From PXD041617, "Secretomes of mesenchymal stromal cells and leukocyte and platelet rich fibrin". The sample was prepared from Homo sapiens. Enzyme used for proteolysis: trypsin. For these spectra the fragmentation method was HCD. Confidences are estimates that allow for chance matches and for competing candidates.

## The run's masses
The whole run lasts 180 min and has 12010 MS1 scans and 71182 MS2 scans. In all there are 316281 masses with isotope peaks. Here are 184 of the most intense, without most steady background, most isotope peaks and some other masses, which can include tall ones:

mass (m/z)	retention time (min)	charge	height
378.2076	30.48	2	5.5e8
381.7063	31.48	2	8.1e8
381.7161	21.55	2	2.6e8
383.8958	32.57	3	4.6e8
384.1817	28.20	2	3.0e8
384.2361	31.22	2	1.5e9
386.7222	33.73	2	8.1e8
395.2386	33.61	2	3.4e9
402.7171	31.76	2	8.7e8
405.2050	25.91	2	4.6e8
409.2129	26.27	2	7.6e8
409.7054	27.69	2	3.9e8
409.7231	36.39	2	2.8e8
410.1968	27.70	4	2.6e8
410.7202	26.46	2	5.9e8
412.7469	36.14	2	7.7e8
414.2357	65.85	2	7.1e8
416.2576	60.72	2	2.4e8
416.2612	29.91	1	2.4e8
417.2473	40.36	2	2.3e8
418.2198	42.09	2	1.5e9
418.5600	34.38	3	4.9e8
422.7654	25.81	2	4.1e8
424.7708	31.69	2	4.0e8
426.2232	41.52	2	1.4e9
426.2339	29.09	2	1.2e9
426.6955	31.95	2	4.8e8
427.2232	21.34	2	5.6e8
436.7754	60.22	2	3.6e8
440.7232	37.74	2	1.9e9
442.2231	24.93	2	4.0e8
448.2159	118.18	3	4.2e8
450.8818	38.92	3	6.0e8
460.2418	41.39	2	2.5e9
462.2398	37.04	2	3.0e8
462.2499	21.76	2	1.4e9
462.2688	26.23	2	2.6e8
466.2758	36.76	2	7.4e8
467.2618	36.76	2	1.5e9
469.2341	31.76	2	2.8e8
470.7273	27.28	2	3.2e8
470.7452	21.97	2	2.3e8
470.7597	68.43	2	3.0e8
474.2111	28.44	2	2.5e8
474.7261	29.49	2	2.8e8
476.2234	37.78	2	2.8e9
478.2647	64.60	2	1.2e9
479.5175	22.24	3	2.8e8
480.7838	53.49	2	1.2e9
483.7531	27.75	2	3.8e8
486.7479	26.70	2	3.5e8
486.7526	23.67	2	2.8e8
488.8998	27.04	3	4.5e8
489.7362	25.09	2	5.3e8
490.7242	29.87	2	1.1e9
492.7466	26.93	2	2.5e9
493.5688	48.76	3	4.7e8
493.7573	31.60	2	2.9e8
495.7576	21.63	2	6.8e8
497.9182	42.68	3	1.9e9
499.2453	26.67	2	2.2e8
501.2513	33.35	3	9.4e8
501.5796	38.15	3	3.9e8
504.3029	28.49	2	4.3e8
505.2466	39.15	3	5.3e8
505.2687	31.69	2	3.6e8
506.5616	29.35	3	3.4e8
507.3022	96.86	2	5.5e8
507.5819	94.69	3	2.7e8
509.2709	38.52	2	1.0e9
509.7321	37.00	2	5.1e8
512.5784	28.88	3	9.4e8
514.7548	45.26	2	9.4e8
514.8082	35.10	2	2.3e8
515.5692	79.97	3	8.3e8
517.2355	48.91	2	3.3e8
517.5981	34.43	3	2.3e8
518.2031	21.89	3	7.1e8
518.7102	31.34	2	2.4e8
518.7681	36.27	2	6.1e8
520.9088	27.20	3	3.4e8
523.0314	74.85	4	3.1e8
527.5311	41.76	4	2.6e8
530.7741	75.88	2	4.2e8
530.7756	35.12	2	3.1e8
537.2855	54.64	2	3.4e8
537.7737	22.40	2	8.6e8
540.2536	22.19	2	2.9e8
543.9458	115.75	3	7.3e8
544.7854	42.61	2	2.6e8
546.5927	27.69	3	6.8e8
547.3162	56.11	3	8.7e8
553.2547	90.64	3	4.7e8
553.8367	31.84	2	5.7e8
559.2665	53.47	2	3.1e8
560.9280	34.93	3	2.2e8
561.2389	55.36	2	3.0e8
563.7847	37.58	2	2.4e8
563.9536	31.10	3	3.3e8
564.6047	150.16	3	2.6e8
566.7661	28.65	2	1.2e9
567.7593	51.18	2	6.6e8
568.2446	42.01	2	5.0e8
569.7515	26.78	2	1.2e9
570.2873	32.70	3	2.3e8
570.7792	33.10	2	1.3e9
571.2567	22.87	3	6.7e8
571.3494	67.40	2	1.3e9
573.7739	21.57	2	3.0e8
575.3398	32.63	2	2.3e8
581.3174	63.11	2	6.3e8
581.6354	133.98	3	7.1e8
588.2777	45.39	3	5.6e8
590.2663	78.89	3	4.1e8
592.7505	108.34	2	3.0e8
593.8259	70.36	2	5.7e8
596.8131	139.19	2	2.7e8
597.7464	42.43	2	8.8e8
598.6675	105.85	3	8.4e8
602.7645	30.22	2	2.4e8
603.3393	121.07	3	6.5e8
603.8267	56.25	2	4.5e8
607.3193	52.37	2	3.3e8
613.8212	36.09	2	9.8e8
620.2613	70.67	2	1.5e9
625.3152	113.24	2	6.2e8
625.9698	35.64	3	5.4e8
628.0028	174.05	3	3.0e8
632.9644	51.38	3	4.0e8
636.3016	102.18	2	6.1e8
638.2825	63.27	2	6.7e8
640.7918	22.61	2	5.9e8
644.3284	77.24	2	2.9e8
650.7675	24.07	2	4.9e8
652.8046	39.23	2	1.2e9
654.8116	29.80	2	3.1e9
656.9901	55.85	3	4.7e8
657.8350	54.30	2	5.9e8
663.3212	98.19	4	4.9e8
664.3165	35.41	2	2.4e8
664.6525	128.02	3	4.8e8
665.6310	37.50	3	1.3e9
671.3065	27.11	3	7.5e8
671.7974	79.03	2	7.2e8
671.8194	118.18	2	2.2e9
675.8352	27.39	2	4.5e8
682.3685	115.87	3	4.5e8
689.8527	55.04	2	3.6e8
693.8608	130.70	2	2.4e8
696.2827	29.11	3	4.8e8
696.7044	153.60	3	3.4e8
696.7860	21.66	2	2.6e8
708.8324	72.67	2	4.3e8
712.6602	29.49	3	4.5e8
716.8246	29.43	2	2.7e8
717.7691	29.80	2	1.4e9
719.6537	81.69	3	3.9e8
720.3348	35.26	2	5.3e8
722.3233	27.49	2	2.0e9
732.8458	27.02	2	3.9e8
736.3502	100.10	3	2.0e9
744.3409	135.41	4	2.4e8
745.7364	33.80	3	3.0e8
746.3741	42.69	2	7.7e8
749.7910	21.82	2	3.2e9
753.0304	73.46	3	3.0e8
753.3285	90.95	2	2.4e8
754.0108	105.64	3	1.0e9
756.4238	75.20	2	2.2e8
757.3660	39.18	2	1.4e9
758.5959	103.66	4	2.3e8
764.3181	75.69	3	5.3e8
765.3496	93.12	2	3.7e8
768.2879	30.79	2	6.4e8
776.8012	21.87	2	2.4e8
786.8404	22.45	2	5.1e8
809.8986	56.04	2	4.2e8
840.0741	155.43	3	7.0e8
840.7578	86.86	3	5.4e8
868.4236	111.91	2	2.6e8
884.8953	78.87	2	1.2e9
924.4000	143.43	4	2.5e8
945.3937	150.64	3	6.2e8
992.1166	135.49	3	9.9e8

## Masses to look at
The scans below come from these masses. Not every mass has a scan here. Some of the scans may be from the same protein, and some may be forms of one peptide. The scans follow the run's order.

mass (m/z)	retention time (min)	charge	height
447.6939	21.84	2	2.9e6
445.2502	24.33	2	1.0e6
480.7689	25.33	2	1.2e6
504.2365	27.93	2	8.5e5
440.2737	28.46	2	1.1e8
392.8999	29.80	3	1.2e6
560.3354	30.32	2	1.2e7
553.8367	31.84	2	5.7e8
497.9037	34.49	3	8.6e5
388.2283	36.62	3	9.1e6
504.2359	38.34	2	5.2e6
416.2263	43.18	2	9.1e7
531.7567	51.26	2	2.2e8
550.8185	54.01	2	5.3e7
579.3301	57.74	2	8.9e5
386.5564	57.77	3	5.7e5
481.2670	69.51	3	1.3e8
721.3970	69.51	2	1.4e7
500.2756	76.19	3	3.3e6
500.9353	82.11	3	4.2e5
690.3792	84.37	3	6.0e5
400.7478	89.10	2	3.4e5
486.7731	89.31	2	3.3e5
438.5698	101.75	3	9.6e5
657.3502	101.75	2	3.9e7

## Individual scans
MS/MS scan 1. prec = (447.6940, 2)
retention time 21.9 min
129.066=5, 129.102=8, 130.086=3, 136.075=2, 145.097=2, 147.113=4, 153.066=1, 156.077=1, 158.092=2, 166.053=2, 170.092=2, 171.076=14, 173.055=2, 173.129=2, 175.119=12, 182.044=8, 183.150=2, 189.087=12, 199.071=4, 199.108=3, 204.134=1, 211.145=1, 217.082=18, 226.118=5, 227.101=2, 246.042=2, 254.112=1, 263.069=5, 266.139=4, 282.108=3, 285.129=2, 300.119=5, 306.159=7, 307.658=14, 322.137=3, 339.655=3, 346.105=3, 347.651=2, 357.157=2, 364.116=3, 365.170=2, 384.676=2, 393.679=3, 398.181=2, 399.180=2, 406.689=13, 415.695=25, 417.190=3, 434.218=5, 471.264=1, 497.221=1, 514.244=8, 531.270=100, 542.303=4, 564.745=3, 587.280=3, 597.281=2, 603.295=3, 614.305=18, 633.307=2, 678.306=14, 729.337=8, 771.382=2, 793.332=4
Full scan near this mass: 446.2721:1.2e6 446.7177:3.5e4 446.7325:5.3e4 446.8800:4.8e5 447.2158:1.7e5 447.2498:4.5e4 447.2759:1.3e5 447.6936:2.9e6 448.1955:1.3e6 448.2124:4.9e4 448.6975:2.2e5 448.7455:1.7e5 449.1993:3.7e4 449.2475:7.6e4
Explained peaks: 175.12 = y1 +R | 306.16 = y2 +M | 434.22 = y3 +Q | 531.27 = y4 +P | 266.14 = y4^2 | 678.31 = y5 +M[Oxidation] | 339.66 = y5^2 | 793.33 = y6 +D | 217.08 = b2 +TD | 364.12 = b3 +M[Oxidation] | 158.09 = y1-17 | 417.19 = y3-17 | 514.24 = y4-17 | 614.31 = y5-64 | 307.66 = y5-64^2 | 729.34 = y6-64 | 199.07 = b2-18 | 300.12 = b3-64 | 346.11 = b3-18 | 189.09 = a2 | 415.70 = p-64^2 | 226.12 = int. PQ | 263.07 = int. DM[Oxidation] | 357.16 = int. PQM
Peptide call: TDM[Oxidation]PQMR (confidence 0.99)
Source protein: Fibrinogen alpha chain (FGA, P02671)

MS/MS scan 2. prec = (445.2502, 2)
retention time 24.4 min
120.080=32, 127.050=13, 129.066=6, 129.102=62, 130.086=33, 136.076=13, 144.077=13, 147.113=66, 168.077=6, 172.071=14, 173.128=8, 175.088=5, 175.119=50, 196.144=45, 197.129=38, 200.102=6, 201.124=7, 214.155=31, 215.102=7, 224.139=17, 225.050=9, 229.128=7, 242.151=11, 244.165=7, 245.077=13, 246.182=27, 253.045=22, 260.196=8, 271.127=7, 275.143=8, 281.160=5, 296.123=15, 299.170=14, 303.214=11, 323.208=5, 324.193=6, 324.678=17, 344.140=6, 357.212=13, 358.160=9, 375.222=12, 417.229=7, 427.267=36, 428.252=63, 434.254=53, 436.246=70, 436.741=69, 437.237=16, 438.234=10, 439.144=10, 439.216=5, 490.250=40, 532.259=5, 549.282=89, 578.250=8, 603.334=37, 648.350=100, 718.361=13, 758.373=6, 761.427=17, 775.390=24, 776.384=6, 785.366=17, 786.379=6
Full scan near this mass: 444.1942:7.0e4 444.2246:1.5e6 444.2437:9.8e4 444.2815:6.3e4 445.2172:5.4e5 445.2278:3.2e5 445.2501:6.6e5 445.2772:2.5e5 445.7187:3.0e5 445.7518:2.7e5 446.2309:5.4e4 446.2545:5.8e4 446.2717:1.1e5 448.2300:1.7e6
Explained peaks: 175.12 = y1 +R | 303.21 = y2 +K | 434.25 = y3 +M | 549.28 = y4 +D | 275.14 = y4^2 | 648.35 = y5 +V | 324.68 = y5^2 | 761.43 = y6 +L | 242.15 = b2 +QL | 417.23 = y3-17 | 532.26 = y4-17 | 224.14 = b2-18 | 323.21 = b3-18 | 324.19 = b3-17 | 438.23 = b4-18 | 439.22 = b4-17 | 214.16 = a2 | 436.25 = p-18^2 | 436.74 = p-17^2 | 215.10 = int. VD
Peptide call: QLVDMKR (confidence 0.99)
Source protein: Fibrinogen alpha chain (FGA, P02671)

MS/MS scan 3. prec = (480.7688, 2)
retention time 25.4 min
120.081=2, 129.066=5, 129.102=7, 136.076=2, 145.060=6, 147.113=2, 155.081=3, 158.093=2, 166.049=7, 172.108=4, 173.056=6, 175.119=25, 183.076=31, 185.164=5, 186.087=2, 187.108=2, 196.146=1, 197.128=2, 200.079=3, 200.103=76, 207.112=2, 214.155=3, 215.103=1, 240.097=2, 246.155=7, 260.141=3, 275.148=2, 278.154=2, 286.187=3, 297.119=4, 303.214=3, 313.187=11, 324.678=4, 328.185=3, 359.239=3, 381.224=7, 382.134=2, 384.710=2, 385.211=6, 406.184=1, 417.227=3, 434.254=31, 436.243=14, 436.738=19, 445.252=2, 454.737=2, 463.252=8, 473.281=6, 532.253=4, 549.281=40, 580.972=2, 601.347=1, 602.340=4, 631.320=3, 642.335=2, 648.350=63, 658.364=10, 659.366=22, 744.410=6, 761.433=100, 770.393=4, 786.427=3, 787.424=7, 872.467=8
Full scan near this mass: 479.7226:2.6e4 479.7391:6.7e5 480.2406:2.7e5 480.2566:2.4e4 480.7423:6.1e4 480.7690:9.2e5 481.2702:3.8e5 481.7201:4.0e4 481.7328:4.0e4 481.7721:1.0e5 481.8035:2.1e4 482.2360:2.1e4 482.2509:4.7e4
Relative to scan 2, the neutral mass is about 71.04 Da heavier. Recurring here: scan 2's y1, y2, y3, y4, y4^2, y5, y5^2 and y6. Shifted by that mass: that scan's b2 to 313.19 (b3 here).
Explained peaks: 175.12 = y1 +R | 303.21 = y2 +K | 434.25 = y3 +M | 549.28 = y4 +D | 275.15 = y4^2 | 648.35 = y5 +V | 324.68 = y5^2 | 761.43 = y6 +L | 381.22 = y6^2 | 445.25 = y7^2 +Q | 200.10 = b2 +AQ | 313.19 = b3 +L | 158.09 = y1-17 | 286.19 = y2-17 | 417.23 = y3-17 | 532.25 = y4-17 | 631.32 = y5-17 | 744.41 = y6-17 | 872.47 = y7-17 | 436.24 = y7-18^2 | 436.74 = y7-17^2 | 183.08 = b2-17 | 384.71 = b7-18^2 | 172.11 = a2 | 187.11 = int. VD-28 | 215.10 = int. VD | 260.14 = int. MK | 328.19 = int. LVD
Peptide call: AQLVDMKR (confidence 0.99)
Source protein: Fibrinogen alpha chain (FGA, P02671)

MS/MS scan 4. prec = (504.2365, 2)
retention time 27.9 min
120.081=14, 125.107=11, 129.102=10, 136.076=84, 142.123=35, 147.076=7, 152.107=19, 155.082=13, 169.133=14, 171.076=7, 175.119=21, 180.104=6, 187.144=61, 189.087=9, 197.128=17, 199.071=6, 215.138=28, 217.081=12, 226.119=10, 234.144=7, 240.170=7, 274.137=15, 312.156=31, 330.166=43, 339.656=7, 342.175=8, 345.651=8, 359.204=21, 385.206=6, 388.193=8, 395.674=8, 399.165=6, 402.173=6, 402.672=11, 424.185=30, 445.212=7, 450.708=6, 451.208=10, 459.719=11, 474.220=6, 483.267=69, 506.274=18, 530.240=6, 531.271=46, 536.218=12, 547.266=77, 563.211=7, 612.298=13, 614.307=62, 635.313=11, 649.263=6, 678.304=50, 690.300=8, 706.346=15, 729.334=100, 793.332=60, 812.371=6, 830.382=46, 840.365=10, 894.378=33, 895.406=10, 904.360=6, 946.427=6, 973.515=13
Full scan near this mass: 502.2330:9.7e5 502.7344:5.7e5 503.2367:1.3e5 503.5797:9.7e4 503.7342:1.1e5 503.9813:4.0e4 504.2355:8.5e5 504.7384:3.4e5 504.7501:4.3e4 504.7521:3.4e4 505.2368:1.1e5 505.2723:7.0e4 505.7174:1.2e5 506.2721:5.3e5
Against scan 1, this peptide measures about 113.08 Da heavier. Recurring here: scan 1's y1, y5, y5^2 and y6. Moved by the same mass: scan 1's b2 to 330.17 (b3 here).
Explained peaks: 175.12 = y1 +R | 547.27 = y4 +PQM[Oxidation] | 274.14 = y4^2 | 678.30 = y5 +M | 339.66 = y5^2 | 793.33 = y6 +D | 894.38 = y7 +T | 215.14 = b2 +LT | 330.17 = b3 +D | 483.27 = y4-64 | 530.24 = y4-17 | 614.31 = y5-64 | 729.33 = y6-64 | 830.38 = y7-64 | 197.13 = b2-18 | 312.16 = b3-18 | 187.14 = a2
Peptide call: LTDMPQM[Oxidation]R (confidence 0.95)
Source protein: Fibrinogen alpha chain (FGA, P02671)

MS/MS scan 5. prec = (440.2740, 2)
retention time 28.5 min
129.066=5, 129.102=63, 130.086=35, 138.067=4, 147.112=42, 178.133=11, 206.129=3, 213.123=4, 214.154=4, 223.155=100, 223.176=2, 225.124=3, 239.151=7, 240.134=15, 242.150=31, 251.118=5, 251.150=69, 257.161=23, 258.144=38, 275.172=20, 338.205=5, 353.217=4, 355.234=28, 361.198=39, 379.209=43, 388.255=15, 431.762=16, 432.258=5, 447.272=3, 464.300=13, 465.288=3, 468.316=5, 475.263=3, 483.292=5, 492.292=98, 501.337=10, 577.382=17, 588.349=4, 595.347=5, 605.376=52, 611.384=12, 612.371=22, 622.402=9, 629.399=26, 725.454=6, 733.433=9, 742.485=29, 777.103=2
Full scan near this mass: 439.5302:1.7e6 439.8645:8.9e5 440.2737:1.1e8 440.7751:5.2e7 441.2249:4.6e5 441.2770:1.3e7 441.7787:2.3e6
Explained peaks: 147.11 = y1 +K | 275.17 = y2 +Q | 388.26 = y3 +L | 501.34 = y4 +L | 629.40 = y5 +Q | 742.49 = y6 +I | 251.15 = b2 +HI | 379.21 = b3 +Q | 492.29 = b4 +L | 605.38 = b5 +L | 733.43 = b6 +Q | 129.10 = y1-18 | 130.09 = y1-17 | 257.16 = y2-18 | 258.14 = y2-17 | 612.37 = y5-17 | 725.45 = y6-17 | 361.20 = b3-18 | 475.26 = b4-17 | 588.35 = b5-17 | 223.16 = a2 | 464.30 = a4 | 577.38 = a5 | 431.76 = p-17^2 | 214.15 = int. IQ-28 | 242.15 = int. IQ | 355.23 = int. IQL | 468.32 = int. IQLL | 483.29 = int. QLLQ
Peptide call: HIQLLQK (confidence 0.99)
Source protein: Fibrinogen alpha chain (FGA, P02671)

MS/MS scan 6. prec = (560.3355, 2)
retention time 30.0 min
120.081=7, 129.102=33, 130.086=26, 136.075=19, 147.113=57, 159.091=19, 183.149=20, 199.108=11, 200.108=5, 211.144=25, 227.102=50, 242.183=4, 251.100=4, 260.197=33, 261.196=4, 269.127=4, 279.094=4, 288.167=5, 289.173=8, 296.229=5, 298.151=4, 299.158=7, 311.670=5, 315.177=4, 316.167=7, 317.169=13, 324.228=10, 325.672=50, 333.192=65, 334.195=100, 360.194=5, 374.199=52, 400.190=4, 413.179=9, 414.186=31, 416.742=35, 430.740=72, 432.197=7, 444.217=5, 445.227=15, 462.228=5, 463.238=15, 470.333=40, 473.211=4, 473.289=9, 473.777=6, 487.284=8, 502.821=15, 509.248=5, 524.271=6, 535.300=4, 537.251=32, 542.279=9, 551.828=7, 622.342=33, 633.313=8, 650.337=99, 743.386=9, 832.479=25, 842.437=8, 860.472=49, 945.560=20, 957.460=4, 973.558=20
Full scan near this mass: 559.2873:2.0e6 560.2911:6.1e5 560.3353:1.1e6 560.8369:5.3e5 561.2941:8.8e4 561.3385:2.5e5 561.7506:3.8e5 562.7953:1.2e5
Explained peaks: 147.11 = y1 +K | 260.20 = y2 +I | 470.33 = y4 +PL | 502.82 = y8^2 | 400.19 = b3 +DRQ | 537.25 = b4 +H | 269.13 = b4^2 | 650.34 = b5 +L | 325.67 = b5^2 | 374.20 = b6^2 +P | 860.47 = b7 +L | 430.74 = b7^2 | 973.56 = b8 +I | 487.28 = b8^2 | 129.10 = y1-18 | 130.09 = y1-17 | 633.31 = b5-17 | 622.34 = a5 | 832.48 = a7 | 945.56 = a8 | 183.15 = int. LP-28 | 211.14 = int. LP | 324.23 = int. LPL
Peptide call: DRQHLPLIK (confidence 0.99)
Source protein: Fibrinogen alpha chain (FGA, P02671)

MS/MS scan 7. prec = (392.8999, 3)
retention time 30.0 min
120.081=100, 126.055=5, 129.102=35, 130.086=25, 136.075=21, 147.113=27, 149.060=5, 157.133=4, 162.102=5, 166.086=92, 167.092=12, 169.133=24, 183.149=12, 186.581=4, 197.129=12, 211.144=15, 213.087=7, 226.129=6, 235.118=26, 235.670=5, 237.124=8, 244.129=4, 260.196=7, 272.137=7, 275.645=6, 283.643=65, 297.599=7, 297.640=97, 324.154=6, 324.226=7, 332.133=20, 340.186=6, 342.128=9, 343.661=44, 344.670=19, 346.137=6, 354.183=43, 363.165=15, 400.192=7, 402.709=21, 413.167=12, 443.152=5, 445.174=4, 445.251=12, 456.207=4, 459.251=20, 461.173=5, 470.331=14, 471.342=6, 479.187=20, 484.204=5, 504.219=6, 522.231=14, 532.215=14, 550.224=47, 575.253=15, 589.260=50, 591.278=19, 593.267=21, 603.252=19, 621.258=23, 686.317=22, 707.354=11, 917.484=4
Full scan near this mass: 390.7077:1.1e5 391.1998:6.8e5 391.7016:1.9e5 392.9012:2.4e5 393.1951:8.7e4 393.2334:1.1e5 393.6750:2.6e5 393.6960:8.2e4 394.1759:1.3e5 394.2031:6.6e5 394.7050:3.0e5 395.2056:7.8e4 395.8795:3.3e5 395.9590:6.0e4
Relative to scan 6, the neutral mass is about 57.02 Da heavier. The peaks in common include scan 6's b3, y1, y2 and y4. Moved by the same mass, divided by the ion's charge: that scan's b4^2 to 297.64, b5 to 707.35, b5^2 to 354.18, b6^2 to 402.71, b7 to 917.48.
Explained peaks: 147.11 = y1 +K | 260.20 = y2 +I | 470.33 = y4 +PL | 235.67 = y4^2 | 272.14 = b2 +DR | 400.19 = b3 +Q | 297.64 = b4^2 +H[Carbamidomethyl] | 707.35 = b5 +L | 354.18 = b5^2 | 402.71 = b6^2 +P | 917.48 = b7 +L | 459.25 = b7^2 | 129.10 = y1-18 | 130.09 = y1-17 | 324.23 = int. LPL
Peptide call: DRQH[Carbamidomethyl]LPLIK (confidence 0.90)
Source protein: Fibrinogen alpha chain (FGA, P02671)

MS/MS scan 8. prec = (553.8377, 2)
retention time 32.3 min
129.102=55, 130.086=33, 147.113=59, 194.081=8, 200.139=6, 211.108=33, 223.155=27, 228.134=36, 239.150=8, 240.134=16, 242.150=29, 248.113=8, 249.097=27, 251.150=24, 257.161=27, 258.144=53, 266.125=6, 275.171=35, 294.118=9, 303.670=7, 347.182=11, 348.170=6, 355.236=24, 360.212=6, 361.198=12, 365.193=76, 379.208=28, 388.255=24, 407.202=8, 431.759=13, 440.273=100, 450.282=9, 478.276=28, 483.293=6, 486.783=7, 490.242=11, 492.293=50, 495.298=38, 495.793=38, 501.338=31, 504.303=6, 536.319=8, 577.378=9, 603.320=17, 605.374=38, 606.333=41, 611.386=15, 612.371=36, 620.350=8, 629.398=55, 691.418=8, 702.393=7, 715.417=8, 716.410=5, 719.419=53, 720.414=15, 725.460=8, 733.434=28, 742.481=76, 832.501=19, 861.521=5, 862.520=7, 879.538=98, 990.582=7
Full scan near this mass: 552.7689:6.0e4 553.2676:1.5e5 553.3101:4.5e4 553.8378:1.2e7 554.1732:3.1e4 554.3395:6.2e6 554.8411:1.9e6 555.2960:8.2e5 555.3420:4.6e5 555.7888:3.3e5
Relative to scan 5, this peptide measures about 227.13 Da heavier. Shared peaks include that scan's y1, y2, y3, y4, y5 and y6. Shifted by that mass: that scan's b2 to 478.28 (b4 here), b3 to 606.33 (b5 here), b4 to 719.42 (b6 here), b5 to 832.50 (b7 here).
Explained peaks: 147.11 = y1 +K | 275.17 = y2 +Q | 388.26 = y3 +L | 501.34 = y4 +L | 629.40 = y5 +Q | 742.48 = y6 +I | 879.54 = y7 +H | 440.27 = y7^2 | 504.30 = y8^2 +Q | 228.13 = b2 +VQ | 365.19 = b3 +H | 478.28 = b4 +I | 606.33 = b5 +Q | 303.67 = b5^2 | 719.42 = b6 +L | 360.21 = b6^2 | 832.50 = b7 +L | 129.10 = y1-18 | 130.09 = y1-17 | 257.16 = y2-18 | 258.14 = y2-17 | 612.37 = y5-17 | 725.46 = y6-17 | 862.52 = y7-17 | 431.76 = y7-17^2 | 495.79 = y8-17^2 | 211.11 = b2-17 | 347.18 = b3-18 | 348.17 = b3-17 | 702.39 = b6-17 | 200.14 = a2 | 450.28 = a4 | 223.16 = int. HI-28 | 242.15 = int. IQ | 251.15 = int. HI | 266.13 = int. QH | 355.24 = int. IQL | 379.21 = int. QHI | 483.29 = int. QLLQ | 492.29 = int. HIQL
Peptide call: VQHIQLLQK (confidence 0.99)
Source protein: Fibrinogen alpha chain (FGA, P02671)

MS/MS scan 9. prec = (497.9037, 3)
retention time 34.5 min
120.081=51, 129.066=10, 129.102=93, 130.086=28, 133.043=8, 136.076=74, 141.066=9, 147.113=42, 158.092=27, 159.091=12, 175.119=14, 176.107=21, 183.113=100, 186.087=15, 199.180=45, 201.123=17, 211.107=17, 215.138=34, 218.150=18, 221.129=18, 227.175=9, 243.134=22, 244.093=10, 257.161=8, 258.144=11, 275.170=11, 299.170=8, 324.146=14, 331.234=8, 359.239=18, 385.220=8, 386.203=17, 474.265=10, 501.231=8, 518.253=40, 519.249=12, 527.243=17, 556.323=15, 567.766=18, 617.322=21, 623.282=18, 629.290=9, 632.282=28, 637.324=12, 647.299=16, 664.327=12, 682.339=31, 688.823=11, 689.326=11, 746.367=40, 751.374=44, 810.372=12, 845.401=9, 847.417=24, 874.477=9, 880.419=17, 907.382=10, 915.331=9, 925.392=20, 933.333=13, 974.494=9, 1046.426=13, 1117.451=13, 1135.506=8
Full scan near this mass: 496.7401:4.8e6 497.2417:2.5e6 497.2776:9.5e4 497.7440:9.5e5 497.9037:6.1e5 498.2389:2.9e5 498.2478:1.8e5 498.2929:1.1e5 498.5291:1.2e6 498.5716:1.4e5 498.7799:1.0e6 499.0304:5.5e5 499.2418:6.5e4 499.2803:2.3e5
Explained peaks: 147.11 = y1 +K | 275.17 = y2 +Q | 518.25 = y4 +DQ | 647.30 = y5 +E | 925.39 = y7 +DY | 527.24 = y8^2 +K | 211.11 = b2 +[Glu->pyro-Glu]-EV | 682.34 = b6 | 845.40 = b7 +Y | 129.10 = y1-18 | 130.09 = y1-17 | 257.16 = y2-18 | 258.14 = y2-17 | 385.22 = y3-18 | 386.20 = y3-17 | 501.23 = y4-17 | 629.29 = y5-18 | 907.38 = y7-18 | 664.33 = b6-18 | 183.11 = a2 | 136.08 = Y immonium
Peptide call: [Glu->pyro-Glu]-EVDLKDYEDQQK (confidence 0.70)
Source protein: Fibrinogen alpha chain (FGA, P02671), if the peptide is right

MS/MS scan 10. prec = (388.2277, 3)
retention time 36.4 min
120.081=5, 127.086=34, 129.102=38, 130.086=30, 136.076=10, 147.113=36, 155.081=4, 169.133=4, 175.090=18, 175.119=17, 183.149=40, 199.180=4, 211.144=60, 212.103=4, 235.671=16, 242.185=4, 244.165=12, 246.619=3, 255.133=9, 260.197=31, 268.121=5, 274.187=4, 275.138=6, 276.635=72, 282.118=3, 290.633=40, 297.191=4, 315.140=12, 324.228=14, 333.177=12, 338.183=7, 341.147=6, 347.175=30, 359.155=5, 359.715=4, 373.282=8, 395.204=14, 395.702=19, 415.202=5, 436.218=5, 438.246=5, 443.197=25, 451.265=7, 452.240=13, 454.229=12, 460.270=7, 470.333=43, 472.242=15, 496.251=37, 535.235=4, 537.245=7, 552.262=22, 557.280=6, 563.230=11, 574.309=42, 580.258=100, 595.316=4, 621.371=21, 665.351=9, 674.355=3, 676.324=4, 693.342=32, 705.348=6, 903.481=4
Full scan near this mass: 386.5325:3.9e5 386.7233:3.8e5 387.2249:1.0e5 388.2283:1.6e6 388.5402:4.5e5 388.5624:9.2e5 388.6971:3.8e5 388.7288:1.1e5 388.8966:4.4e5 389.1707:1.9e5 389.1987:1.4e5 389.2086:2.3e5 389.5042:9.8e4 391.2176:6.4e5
Relative to scan 7, this peptide measures about 14.02 Da lighter. Shared peaks include that scan's y1, y2, y4 and y4^2. Moved by the same mass, divided by the ion's charge: that scan's b4^2 to 290.63, b5 to 693.34, b5^2 to 347.18, b6^2 to 395.70, b7 to 903.48.
Explained peaks: 147.11 = y1 +K | 260.20 = y2 +I | 373.28 = y3 +L | 470.33 = y4 +P | 235.67 = y4^2 | 315.14 = b2 +[Carbamyl]-DR | 443.20 = b3 +Q | 580.26 = b4 +H | 290.63 = b4^2 | 693.34 = b5 +L | 347.18 = b5^2 | 395.70 = b6^2 +P | 903.48 = b7 +L | 452.24 = b7^2 | 129.10 = y1-18 | 130.09 = y1-17 | 242.19 = y2-18 | 563.23 = b4-17 | 282.12 = b4-17^2 | 415.20 = a3 | 552.26 = a4 | 665.35 = a5 | 183.15 = int. LP-28 | 211.14 = int. LP | 324.23 = int. LPL
Peptide call: [Carbamyl]-DRQHLPLIK (confidence 0.65)
Source protein: Fibrinogen alpha chain (FGA, P02671), if the peptide is right

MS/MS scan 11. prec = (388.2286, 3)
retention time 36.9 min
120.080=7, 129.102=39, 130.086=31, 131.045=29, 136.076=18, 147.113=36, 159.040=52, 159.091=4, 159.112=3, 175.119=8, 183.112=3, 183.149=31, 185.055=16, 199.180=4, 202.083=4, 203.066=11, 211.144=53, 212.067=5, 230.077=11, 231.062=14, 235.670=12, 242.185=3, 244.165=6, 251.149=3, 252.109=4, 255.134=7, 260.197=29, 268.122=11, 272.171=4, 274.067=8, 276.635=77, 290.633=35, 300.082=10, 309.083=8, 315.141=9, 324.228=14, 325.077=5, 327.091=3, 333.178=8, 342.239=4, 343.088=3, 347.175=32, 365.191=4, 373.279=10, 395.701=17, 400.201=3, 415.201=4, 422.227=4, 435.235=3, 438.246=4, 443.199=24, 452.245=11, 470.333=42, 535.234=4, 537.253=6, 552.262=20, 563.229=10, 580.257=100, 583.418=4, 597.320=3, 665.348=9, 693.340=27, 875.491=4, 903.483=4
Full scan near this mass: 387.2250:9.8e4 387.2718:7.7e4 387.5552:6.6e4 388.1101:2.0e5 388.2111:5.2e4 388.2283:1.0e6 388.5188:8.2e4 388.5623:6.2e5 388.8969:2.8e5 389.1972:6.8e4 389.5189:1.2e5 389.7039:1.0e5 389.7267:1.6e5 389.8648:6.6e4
Relative to scan 7, the neutral mass is about 14.01 Da lighter. Recurring here: scan 7's y1, y2, y4 and y4^2. Shifted by that mass, divided by the ion's charge: scan 7's b4^2 to 290.63, b5 to 693.34, b5^2 to 347.18, b6^2 to 395.70, b7 to 903.48.
Explained peaks: 147.11 = y1 +K | 260.20 = y2 +I | 373.28 = y3 +L | 470.33 = y4 +P | 235.67 = y4^2 | 583.42 = y5 +L | 159.04 = b1 +[Carbamyl]-D | 315.14 = b2 +R | 443.20 = b3 +Q | 580.26 = b4 +H | 290.63 = b4^2 | 693.34 = b5 +L | 347.18 = b5^2 | 395.70 = b6^2 +P | 903.48 = b7 +L | 452.25 = b7^2 | 129.10 = y1-18 | 130.09 = y1-17 | 242.19 = y2-18 | 563.23 = b4-17 | 131.05 = a1 | 415.20 = a3 | 552.26 = a4 | 665.35 = a5 | 183.15 = int. LP-28 | 211.14 = int. LP | 251.15 = int. HL | 324.23 = int. LPL | 422.23 = int. RQH
Peptide call: [Carbamyl]-DRQHLPLIK (confidence 0.70)
Source protein: Fibrinogen alpha chain (FGA, P02671), if the peptide is right

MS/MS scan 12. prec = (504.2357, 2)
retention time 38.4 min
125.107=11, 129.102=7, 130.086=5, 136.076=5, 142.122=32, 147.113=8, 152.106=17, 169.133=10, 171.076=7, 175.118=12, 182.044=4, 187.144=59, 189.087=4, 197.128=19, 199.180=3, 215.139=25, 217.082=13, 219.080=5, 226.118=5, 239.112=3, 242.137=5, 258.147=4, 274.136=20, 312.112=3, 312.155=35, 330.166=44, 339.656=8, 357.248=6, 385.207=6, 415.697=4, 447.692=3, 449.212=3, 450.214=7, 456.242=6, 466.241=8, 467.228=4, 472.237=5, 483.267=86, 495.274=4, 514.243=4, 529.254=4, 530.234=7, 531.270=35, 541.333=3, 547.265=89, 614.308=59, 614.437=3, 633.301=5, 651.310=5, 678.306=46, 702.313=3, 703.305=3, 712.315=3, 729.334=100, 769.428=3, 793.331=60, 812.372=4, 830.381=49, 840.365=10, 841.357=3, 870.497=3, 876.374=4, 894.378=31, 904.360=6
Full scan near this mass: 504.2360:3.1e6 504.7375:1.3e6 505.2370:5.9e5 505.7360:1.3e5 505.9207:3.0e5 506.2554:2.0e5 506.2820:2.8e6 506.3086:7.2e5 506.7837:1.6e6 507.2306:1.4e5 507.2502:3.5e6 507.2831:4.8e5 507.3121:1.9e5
Same precursor as scan 4, but 10 min later. Recurring here: scan 4's b3, y1, y4, y4^2, y5, y5^2, y6 and y7.
Explained peaks: 175.12 = y1 +R | 450.21 = y3 +QM[Oxidation] | 547.27 = y4 +P | 274.14 = y4^2 | 678.31 = y5 +M | 339.66 = y5^2 | 793.33 = y6 +D | 894.38 = y7 +T | 447.69 = y7^2 | 215.14 = b2 +LT | 330.17 = b3 +D | 483.27 = y4-64 | 529.25 = y4-18 | 530.23 = y4-17 | 242.14 = y4-64^2 | 614.31 = y5-64 | 729.33 = y6-64 | 830.38 = y7-64 | 876.37 = y7-18 | 415.70 = y7-64^2 | 197.13 = b2-18 | 312.16 = b3-18 | 187.14 = a2 | 472.24 = p-64^2 | 189.09 = int. TD-28 | 217.08 = int. TD | 226.12 = int. PQ
Peptide call: LTDMPQM[Oxidation]R (confidence 0.98)
Source protein: Fibrinogen alpha chain (FGA, P02671)

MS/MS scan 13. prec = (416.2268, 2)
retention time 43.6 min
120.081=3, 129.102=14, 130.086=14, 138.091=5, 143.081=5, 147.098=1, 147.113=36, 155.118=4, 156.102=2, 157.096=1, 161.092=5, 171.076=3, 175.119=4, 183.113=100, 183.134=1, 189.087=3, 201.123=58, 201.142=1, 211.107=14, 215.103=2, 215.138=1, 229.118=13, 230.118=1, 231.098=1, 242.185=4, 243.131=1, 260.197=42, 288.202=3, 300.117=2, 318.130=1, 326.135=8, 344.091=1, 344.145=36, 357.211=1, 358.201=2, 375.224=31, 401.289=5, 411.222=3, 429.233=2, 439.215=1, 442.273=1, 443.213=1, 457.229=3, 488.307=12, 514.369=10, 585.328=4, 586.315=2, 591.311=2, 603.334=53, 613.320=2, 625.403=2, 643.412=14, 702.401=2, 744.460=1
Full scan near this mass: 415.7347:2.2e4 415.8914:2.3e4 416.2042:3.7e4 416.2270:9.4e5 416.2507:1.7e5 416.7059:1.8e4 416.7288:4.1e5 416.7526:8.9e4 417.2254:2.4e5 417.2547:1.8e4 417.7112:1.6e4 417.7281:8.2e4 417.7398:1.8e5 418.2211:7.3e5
Explained peaks: 147.11 = y1 +K | 260.20 = y2 +I | 375.22 = y3 +D | 488.31 = y4 +I | 603.33 = y5 +D | 702.40 = y6 +V | 229.12 = b2 +EV | 344.15 = b3 +D | 457.23 = b4 +I | 129.10 = y1-18 | 130.09 = y1-17 | 242.19 = y2-18 | 357.21 = y3-18 | 358.20 = y3-17 | 585.33 = y5-18 | 211.11 = b2-18 | 326.14 = b3-18 | 439.22 = b4-18 | 201.12 = a2 | 429.23 = a4 | 215.10 = int. VD | 443.21 = int. VDID
Peptide call: EVDIDIK (confidence 0.99)
Source protein: Fibrinogen alpha chain (FGA, P02671)

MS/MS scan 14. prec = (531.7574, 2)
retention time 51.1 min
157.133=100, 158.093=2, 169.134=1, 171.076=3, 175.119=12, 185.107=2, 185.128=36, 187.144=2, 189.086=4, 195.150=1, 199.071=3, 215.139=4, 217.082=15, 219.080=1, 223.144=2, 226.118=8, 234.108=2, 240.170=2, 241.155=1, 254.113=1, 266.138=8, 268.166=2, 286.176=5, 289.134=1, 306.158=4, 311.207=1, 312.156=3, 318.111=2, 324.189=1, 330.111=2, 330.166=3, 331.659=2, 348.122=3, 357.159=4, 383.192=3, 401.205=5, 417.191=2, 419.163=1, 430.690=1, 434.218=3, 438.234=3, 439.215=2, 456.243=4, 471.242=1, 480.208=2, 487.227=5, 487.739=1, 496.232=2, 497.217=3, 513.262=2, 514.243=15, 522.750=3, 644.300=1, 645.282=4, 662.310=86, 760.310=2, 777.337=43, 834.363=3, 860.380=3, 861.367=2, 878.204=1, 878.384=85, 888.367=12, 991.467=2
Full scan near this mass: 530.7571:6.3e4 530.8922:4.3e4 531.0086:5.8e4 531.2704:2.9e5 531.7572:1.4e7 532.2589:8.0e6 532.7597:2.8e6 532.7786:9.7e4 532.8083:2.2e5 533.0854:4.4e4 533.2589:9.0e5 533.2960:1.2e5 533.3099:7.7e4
Compared with scan 1, the neutral mass is about 168.13 Da heavier. The peaks in common include that scan's y1, y2, y3 and y4^2.
Explained peaks: 175.12 = y1 +R | 306.16 = y2 +M | 434.22 = y3 +Q | 266.14 = y4^2 +P | 662.31 = y5 +M | 331.66 = y5^2 | 777.34 = y6 +D | 878.38 = y7 +T | 991.47 = y8 +L | 496.23 = y8^2 | 185.13 = b2 +AL | 286.18 = b3 +T | 401.21 = b4 +D | 158.09 = y1-17 | 289.13 = y2-17 | 417.19 = y3-17 | 513.26 = y4-18 | 645.28 = y5-17 | 760.31 = y6-17 | 860.38 = y7-18 | 430.69 = y7-18^2 | 268.17 = b3-18 | 383.19 = b4-18 | 157.13 = a2 | 522.75 = p-18^2 | 187.14 = int. LT-28 | 189.09 = int. TD-28 | 199.07 = int. TD-18 | 215.14 = int. LT | 217.08 = int. TD | 226.12 = int. PQ | 312.16 = int. LTD-18 | 330.11 = int. TDM-18 | 330.17 = int. LTD | 348.12 = int. TDM | 357.16 = int. MPQ
Peptide call: ALTDMPQMR (confidence 0.99)
Source protein: Fibrinogen alpha chain (FGA, P02671)

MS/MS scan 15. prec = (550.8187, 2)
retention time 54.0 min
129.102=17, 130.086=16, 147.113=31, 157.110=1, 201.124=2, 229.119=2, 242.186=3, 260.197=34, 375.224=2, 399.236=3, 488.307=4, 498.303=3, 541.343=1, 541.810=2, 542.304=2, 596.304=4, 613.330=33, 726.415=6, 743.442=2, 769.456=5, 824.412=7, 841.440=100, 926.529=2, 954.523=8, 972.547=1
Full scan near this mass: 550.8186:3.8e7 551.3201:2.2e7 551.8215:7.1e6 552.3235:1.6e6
Relative to scan 13, the neutral mass is about 269.18 Da heavier. The peaks in common include scan 13's y1, y2, y3 and y4. Shifted by that mass: that scan's b2 to 498.30 (b4 here), b3 to 613.33 (b5 here), b4 to 726.42 (b6 here).
Explained peaks: 147.11 = y1 +K | 260.20 = y2 +I | 375.22 = y3 +D | 488.31 = y4 +I | 399.24 = b3 +RLE | 498.30 = b4 +V | 613.33 = b5 +D | 726.42 = b6 +I | 841.44 = b7 +D | 954.52 = b8 +I | 129.10 = y1-18 | 130.09 = y1-17 | 242.19 = y2-18 | 596.30 = b5-17 | 824.41 = b7-17 | 926.53 = a8 | 541.81 = p-18^2 | 542.30 = p-17^2 | 201.12 = int. EV-28 | 229.12 = int. EV
Peptide call: RLEVDIDIK (confidence 0.99)
Source protein: Fibrinogen alpha chain (FGA, P02671)

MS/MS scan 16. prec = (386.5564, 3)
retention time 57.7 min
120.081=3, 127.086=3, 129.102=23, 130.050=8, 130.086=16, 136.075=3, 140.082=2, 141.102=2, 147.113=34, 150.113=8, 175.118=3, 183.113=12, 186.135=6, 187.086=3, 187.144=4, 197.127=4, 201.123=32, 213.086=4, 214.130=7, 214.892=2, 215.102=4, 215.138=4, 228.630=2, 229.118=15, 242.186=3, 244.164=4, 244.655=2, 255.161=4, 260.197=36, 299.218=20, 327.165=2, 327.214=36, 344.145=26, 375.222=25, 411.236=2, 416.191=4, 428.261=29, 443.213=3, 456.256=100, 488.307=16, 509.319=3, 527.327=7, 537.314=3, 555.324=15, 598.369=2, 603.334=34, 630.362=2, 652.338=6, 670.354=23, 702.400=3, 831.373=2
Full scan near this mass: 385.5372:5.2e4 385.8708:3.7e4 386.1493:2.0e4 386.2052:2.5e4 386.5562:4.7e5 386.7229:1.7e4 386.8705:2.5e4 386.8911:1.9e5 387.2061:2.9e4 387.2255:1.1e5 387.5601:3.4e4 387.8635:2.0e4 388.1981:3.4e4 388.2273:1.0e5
Compared with scan 15, the neutral mass is about 57.02 Da heavier. The peaks in common include scan 15's y1, y2, y3 and y4. Shifted by that mass: that scan's b3 to 456.26, b4 to 555.32, b5 to 670.35.
Explained peaks: 147.11 = y1 +K | 260.20 = y2 +I | 375.22 = y3 +D | 488.31 = y4 +I | 244.66 = y4^2 | 603.33 = y5 +D | 702.40 = y6 +V | 214.13 = b1 +[Carbamidomethyl]-R | 327.21 = b2 +L | 456.26 = b3 +E | 228.63 = b3^2 | 555.32 = b4 +V | 670.35 = b5 +D | 129.10 = y1-18 | 130.09 = y1-17 | 242.19 = y2-18 | 537.31 = b4-18 | 652.34 = b5-18 | 327.17 = b5-17^2 | 186.14 = a1 | 299.22 = a2 | 428.26 = a3 | 527.33 = a4 | 201.12 = int. EV-28 | 215.10 = int. VD | 229.12 = int. EV | 344.15 = int. EVD | 443.21 = int. VDID
Peptide call: [Carbamidomethyl]-RLEVDIDIK (confidence 0.90)
Source protein: Fibrinogen alpha chain (FGA, P02671)

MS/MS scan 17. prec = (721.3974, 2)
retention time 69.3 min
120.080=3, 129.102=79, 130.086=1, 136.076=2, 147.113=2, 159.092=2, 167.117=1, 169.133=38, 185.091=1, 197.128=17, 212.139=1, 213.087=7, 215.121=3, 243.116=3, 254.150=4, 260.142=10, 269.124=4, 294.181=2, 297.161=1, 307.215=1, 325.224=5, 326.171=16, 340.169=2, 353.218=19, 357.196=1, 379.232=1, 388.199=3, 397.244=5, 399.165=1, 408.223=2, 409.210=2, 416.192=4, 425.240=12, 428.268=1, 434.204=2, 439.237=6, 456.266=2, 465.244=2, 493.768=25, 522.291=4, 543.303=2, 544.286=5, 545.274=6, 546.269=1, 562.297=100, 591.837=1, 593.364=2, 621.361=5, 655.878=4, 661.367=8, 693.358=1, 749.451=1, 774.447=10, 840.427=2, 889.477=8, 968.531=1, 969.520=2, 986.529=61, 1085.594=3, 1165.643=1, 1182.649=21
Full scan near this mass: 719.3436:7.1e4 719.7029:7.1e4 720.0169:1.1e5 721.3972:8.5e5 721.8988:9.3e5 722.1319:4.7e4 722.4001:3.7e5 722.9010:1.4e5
Explained peaks: 147.11 = y1 +K | 294.18 = y2 +F | 408.22 = y3 +N | 465.24 = y4 +G | 562.30 = y5 +P | 661.37 = y6 +V | 774.45 = y7 +L | 889.48 = y8 +D | 986.53 = y9 +P | 493.77 = y9^2 | 1085.59 = y10 +V | 543.30 = y10^2 | 1182.65 = y11 +P | 655.88 = y12^2 +K | 260.14 = b2 +MK | 357.20 = b3 +P | 456.27 = b4 +V | 129.10 = y1-18 | 130.09 = y1-17 | 545.27 = y5-17 | 243.12 = b2-17 | 340.17 = b3-17 | 439.24 = b4-17 | 428.27 = a4 | 169.13 = int. PV-28 | 185.09 = int. PD-28 | 197.13 = int. PV | 213.09 = int. PD | 254.15 = int. VPG | 269.12 = int. PGN | 325.22 = int. KPV | 326.17 = int. PDL | 409.21 = int. PVPD | 416.19 = int. PGNF | 425.24 = int. VPDL | 522.29 = int. PVPDL | 621.36 = int. PVPDLV | 120.08 = F immonium
Peptide call: MKPVPDLVPGNFK (confidence 0.99)
Source protein: Fibrinogen alpha chain (FGA, P02671)

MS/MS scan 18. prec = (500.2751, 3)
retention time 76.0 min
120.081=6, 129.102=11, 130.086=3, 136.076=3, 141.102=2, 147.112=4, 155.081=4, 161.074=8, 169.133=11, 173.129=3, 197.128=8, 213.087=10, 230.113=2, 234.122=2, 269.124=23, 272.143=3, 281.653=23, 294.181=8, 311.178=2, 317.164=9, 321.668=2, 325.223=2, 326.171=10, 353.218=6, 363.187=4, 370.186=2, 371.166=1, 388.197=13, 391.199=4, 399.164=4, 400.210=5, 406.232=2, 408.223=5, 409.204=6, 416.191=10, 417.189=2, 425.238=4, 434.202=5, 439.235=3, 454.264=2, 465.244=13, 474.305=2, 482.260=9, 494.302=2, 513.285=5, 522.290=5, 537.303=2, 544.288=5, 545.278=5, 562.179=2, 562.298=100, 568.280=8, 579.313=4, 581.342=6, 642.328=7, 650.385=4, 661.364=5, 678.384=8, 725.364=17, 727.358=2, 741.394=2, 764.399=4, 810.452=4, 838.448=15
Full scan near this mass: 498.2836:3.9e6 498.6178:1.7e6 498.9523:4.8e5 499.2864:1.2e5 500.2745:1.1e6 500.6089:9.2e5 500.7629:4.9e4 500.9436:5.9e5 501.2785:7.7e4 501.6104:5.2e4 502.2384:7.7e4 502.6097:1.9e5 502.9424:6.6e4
Relative to scan 17, the neutral mass is about 57.02 Da heavier. The peaks in common include that scan's y1, y2, y3, y4, y5 and y6. Shifted by that mass: scan 17's b2 to 317.16, b4 to 513.29.
Explained peaks: 147.11 = y1 +K | 294.18 = y2 +F | 408.22 = y3 +N | 465.24 = y4 +G | 562.30 = y5 +P | 281.65 = y5^2 | 661.36 = y6 +V | 317.16 = b2 +[Carbamidomethyl]-MK | 513.29 = b4 +PV | 725.36 = b6 +PD | 363.19 = b6^2 | 838.45 = b7 +L | 129.10 = y1-18 | 130.09 = y1-17 | 391.20 = y3-17 | 161.07 = a1 | 810.45 = a7 | 155.08 = int. PG | 169.13 = int. PV-28 | 197.13 = int. PV | 213.09 = int. PD | 269.12 = int. PGN | 325.22 = int. KPV | 326.17 = int. PDL | 409.20 = int. PVPD | 416.19 = int. PGNF | 425.24 = int. VPDL | 522.29 = int. PVPDL | 579.31 = int. PDLVPG | 120.08 = F immonium
Peptide call: [Carbamidomethyl]-MKPVPDLVPGNFK (confidence 0.65)
Source protein: Fibrinogen alpha chain (FGA, P02671), if the peptide is right

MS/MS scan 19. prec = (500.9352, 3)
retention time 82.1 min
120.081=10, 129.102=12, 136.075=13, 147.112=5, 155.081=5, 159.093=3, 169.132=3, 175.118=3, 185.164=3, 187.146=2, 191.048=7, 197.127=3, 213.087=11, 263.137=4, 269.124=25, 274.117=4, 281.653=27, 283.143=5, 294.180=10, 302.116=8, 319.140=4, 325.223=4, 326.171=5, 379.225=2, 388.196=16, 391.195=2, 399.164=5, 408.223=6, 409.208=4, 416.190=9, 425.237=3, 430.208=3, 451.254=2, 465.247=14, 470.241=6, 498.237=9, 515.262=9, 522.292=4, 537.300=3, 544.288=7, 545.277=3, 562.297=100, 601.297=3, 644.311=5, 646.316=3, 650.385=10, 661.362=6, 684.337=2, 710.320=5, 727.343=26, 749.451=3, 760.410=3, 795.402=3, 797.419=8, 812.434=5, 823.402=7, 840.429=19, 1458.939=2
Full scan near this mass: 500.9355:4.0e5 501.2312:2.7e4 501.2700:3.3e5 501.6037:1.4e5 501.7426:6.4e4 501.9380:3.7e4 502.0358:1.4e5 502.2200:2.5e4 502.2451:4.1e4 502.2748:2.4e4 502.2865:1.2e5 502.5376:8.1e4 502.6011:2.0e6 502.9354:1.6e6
Against scan 17, this peptide measures about 59.00 Da heavier. Shared peaks include that scan's y1, y2, y3, y4, y5 and y6. Shifted by that mass: that scan's b2 to 319.14, b3 to 416.19, b4 to 515.26.
Explained peaks: 147.11 = y1 +K | 294.18 = y2 +F | 408.22 = y3 +N | 465.25 = y4 +G | 562.30 = y5 +P | 281.65 = y5^2 | 661.36 = y6 +V | 191.05 = b1 +[Carbamyl]-M[Oxidation] | 319.14 = b2 +K | 416.19 = b3 +P | 515.26 = b4 +V | 727.34 = b6 +PD | 840.43 = b7 +L | 129.10 = y1-18 | 391.20 = y3-17 | 545.28 = y5-17 | 302.12 = b2-17 | 399.16 = b3-17 | 498.24 = b4-17 | 710.32 = b6-17 | 823.40 = b7-17 | 388.20 = a3 | 812.43 = a7 | 155.08 = int. PG | 169.13 = int. PV-28 | 197.13 = int. PV | 213.09 = int. PD | 269.12 = int. PGN | 325.22 = int. KPV | 326.17 = int. PDL | 409.21 = int. PVPD | 425.24 = int. VPDL | 522.29 = int. PVPDL | 120.08 = F immonium
Peptide call: [Carbamyl]-M[Oxidation]KPVPDLVPGNFK (confidence 0.90)
Source protein: Fibrinogen alpha chain (FGA, P02671)

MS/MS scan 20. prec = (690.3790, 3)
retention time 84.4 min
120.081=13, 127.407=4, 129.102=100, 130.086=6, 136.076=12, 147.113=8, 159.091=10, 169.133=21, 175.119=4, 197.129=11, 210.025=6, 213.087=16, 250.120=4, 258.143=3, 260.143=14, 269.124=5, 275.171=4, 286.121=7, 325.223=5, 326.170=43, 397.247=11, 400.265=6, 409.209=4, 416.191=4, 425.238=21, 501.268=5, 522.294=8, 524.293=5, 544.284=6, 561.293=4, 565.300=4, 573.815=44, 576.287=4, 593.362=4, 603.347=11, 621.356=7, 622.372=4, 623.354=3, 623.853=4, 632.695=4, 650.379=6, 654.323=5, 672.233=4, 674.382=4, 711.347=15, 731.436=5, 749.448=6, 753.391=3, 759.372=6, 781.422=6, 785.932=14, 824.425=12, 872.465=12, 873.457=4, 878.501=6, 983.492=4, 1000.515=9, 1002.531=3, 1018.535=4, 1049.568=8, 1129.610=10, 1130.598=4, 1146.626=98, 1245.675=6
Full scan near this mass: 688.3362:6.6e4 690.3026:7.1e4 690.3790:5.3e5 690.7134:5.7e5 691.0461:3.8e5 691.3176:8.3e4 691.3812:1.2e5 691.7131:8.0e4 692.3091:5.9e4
Explained peaks: 147.11 = y1 +K | 275.17 = y2 +Q | 603.35 = y5 +SQL | 731.44 = y6 +K | 878.50 = y7 +F | 1049.57 = y9 +GN | 1146.63 = y10 +P | 573.82 = y10^2 | 1245.68 = y11 +V | 623.35 = y11^2 | 785.93 = y14^2 +PDL | 711.35 = b6 | 824.43 = b7 +L | 129.10 = y1-18 | 130.09 = y1-17 | 258.14 = y2-17 | 1129.61 = y10-17 | 565.30 = y10-17^2 | 286.12 = b2-17 | 1002.53 = b9-18 | 269.12 = int. PGN | 325.22 = int. KPV | 326.17 = int. PDL | 409.21 = int. PVPD | 416.19 = int. PGNF | 425.24 = int. VPDL | 522.29 = int. PVPDL | 544.28 = int. PGNFK | 621.36 = int. PVPDLV | 120.08 = F immonium | 623.85 = y11^2 M+1
Peptide call: [Carbamyl]-MKPVPDLVPGNFKSQLQK (confidence 0.75)
Source protein: Fibrinogen alpha chain (FGA, P02671), if the peptide is right

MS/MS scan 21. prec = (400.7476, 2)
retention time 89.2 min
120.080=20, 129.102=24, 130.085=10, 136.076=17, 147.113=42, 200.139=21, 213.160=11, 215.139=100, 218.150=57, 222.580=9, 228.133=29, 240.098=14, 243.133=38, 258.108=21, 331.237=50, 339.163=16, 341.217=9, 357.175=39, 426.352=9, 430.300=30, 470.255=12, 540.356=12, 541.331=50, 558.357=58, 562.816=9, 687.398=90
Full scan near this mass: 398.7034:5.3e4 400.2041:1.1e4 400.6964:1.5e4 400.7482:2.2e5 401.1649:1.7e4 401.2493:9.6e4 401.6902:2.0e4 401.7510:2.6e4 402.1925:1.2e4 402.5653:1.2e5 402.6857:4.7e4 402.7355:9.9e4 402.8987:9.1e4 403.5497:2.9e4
Explained peaks: 147.11 = y1 +K | 218.15 = y2 +A | 331.24 = y3 +I | 430.30 = y4 +V | 558.36 = y5 +Q | 687.40 = y6 +E | 243.13 = b2 +LE | 470.26 = b4 +QV | 129.10 = y1-18 | 130.09 = y1-17 | 200.14 = y2-18 | 541.33 = y5-17 | 215.14 = a2 | 213.16 = int. VI | 228.13 = int. QV | 240.10 = int. EQ-18 | 258.11 = int. EQ | 339.16 = int. EQV-18 | 341.22 = int. QVI | 357.18 = int. EQV
Peptide call: LEQVIAK (confidence 0.99)
Source protein: Fibrinogen alpha chain (FGA, P02671) (or a close relative)

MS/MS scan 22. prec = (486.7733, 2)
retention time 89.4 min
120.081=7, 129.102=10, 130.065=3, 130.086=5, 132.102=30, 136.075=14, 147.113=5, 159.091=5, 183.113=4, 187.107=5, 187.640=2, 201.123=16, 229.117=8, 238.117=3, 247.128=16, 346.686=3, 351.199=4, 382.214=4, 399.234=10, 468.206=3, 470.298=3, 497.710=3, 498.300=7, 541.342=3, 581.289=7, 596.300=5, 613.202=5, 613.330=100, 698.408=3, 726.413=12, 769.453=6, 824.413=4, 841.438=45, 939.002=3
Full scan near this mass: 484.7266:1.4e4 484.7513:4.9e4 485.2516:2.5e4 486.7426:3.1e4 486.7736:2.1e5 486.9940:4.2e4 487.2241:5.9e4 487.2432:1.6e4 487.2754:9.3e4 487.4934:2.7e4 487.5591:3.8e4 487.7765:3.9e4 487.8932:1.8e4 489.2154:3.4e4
Compared with scan 15, the neutral mass is about 128.09 Da lighter. The peaks in common include scan 15's b3, b4, b5, b6 and b7. Moved by the same mass: that scan's y2 to 132.10 (y1 here), y3 to 247.13 (y2 here).
Explained peaks: 132.10 = y1 +I | 247.13 = y2 +D | 399.23 = b3 +RLE | 498.30 = b4 +V | 613.33 = b5 +D | 726.41 = b6 +I | 841.44 = b7 +D | 229.12 = y2-18 | 596.30 = b5-17 | 824.41 = b7-17
Peptide call: RLEVDIDI (confidence 0.99)
Source protein: Fibrinogen alpha chain (FGA, P02671)

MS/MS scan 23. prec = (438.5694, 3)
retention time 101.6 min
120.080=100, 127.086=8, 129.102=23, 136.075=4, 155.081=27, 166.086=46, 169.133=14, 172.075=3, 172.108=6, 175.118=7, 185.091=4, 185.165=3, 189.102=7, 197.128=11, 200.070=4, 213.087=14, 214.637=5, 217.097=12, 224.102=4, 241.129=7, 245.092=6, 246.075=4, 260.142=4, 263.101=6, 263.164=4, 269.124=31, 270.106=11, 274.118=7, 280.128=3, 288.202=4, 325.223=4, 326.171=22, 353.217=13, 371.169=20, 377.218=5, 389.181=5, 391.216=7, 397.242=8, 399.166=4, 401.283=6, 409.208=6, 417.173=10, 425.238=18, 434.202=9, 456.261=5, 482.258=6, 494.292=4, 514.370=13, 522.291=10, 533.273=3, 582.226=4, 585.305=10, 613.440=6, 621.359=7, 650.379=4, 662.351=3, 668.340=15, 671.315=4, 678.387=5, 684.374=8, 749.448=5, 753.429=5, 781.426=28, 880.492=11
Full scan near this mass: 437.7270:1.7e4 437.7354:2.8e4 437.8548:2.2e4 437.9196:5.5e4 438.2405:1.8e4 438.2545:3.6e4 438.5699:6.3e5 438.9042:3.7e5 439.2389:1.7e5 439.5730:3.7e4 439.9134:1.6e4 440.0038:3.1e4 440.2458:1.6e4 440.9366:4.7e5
Compared with scan 17, this peptide measures about 128.09 Da lighter. Recurring here: scan 17's b2 and b4. Shifted by that mass: scan 17's y2 to 166.09 (y1 here), y3 to 280.13 (y2 here), y5 to 434.20 (y4 here), y6 to 533.27 (y5 here).
Explained peaks: 166.09 = y1 +F | 280.13 = y2 +N | 434.20 = y4 +PG | 533.27 = y5 +V | 260.14 = b2 +MK | 456.26 = b4 +PV | 668.34 = b6 +PD | 781.43 = b7 +L | 391.22 = b7^2 | 880.49 = b8 +V | 263.10 = y2-17 | 417.17 = y4-17 | 753.43 = a7 | 269.12 = int. PGN | 325.22 = int. KPV | 326.17 = int. PDL | 409.21 = int. PVPD | 425.24 = int. VPDL | 522.29 = int. PVPDL | 621.36 = int. PVPDLV | 120.08 = F immonium
Peptide call: MKPVPDLVPGNF (confidence 0.99)
Source protein: Fibrinogen alpha chain (FGA, P02671)

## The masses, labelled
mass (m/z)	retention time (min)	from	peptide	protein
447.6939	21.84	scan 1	TDM[Oxidation]PQMR	FGA
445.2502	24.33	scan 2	QLVDMKR	FGA
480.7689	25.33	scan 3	AQLVDMKR	FGA
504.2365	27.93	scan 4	LTDMPQM[Oxidation]R	FGA
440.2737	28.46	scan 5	HIQLLQK	FGA
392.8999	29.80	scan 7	DRQH[Carbamidomethyl]LPLIK	FGA
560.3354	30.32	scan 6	DRQHLPLIK	FGA
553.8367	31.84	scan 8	VQHIQLLQK	FGA
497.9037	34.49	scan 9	[Glu->pyro-Glu]-EVDLKDYEDQQK (uncertain)	FGA, if the peptide is right
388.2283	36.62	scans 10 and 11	[Carbamyl]-DRQHLPLIK (uncertain)	FGA, if the peptide is right
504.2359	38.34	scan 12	LTDMPQM[Oxidation]R	FGA
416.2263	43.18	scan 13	EVDIDIK	FGA
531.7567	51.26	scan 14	ALTDMPQMR	FGA
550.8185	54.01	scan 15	RLEVDIDIK	FGA
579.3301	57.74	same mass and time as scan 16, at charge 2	[Carbamidomethyl]-RLEVDIDIK	FGA
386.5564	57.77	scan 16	[Carbamidomethyl]-RLEVDIDIK	FGA
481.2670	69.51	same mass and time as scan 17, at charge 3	MKPVPDLVPGNFK	FGA
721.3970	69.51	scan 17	MKPVPDLVPGNFK	FGA
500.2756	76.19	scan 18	[Carbamidomethyl]-MKPVPDLVPGNFK (uncertain)	FGA, if the peptide is right
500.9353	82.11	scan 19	[Carbamyl]-M[Oxidation]KPVPDLVPGNFK	FGA
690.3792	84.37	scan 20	[Carbamyl]-MKPVPDLVPGNFKSQLQK (uncertain)	FGA, if the peptide is right
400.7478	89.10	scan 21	LEQVIAK	FGA (or a close relative)
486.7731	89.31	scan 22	RLEVDIDI	FGA
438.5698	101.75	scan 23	MKPVPDLVPGNF	FGA
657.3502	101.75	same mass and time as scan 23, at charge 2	MKPVPDLVPGNF	FGA

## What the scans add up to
- Scans 1, 2, 3, 4, 5, 6, 7, 8, 12, 13, 14, 15, 16, 17, 19, 21, 22 and 23: 14 peptides of Fibrinogen alpha chain (FGA, P02671). These scans cover residues 149-157, 161-176, 204-210, 217-238 and 250-258 of its 866 residues. 1 of the peptides could also come from a close relative. Scans 9, 10, 11, 18 and 20 may belong here too.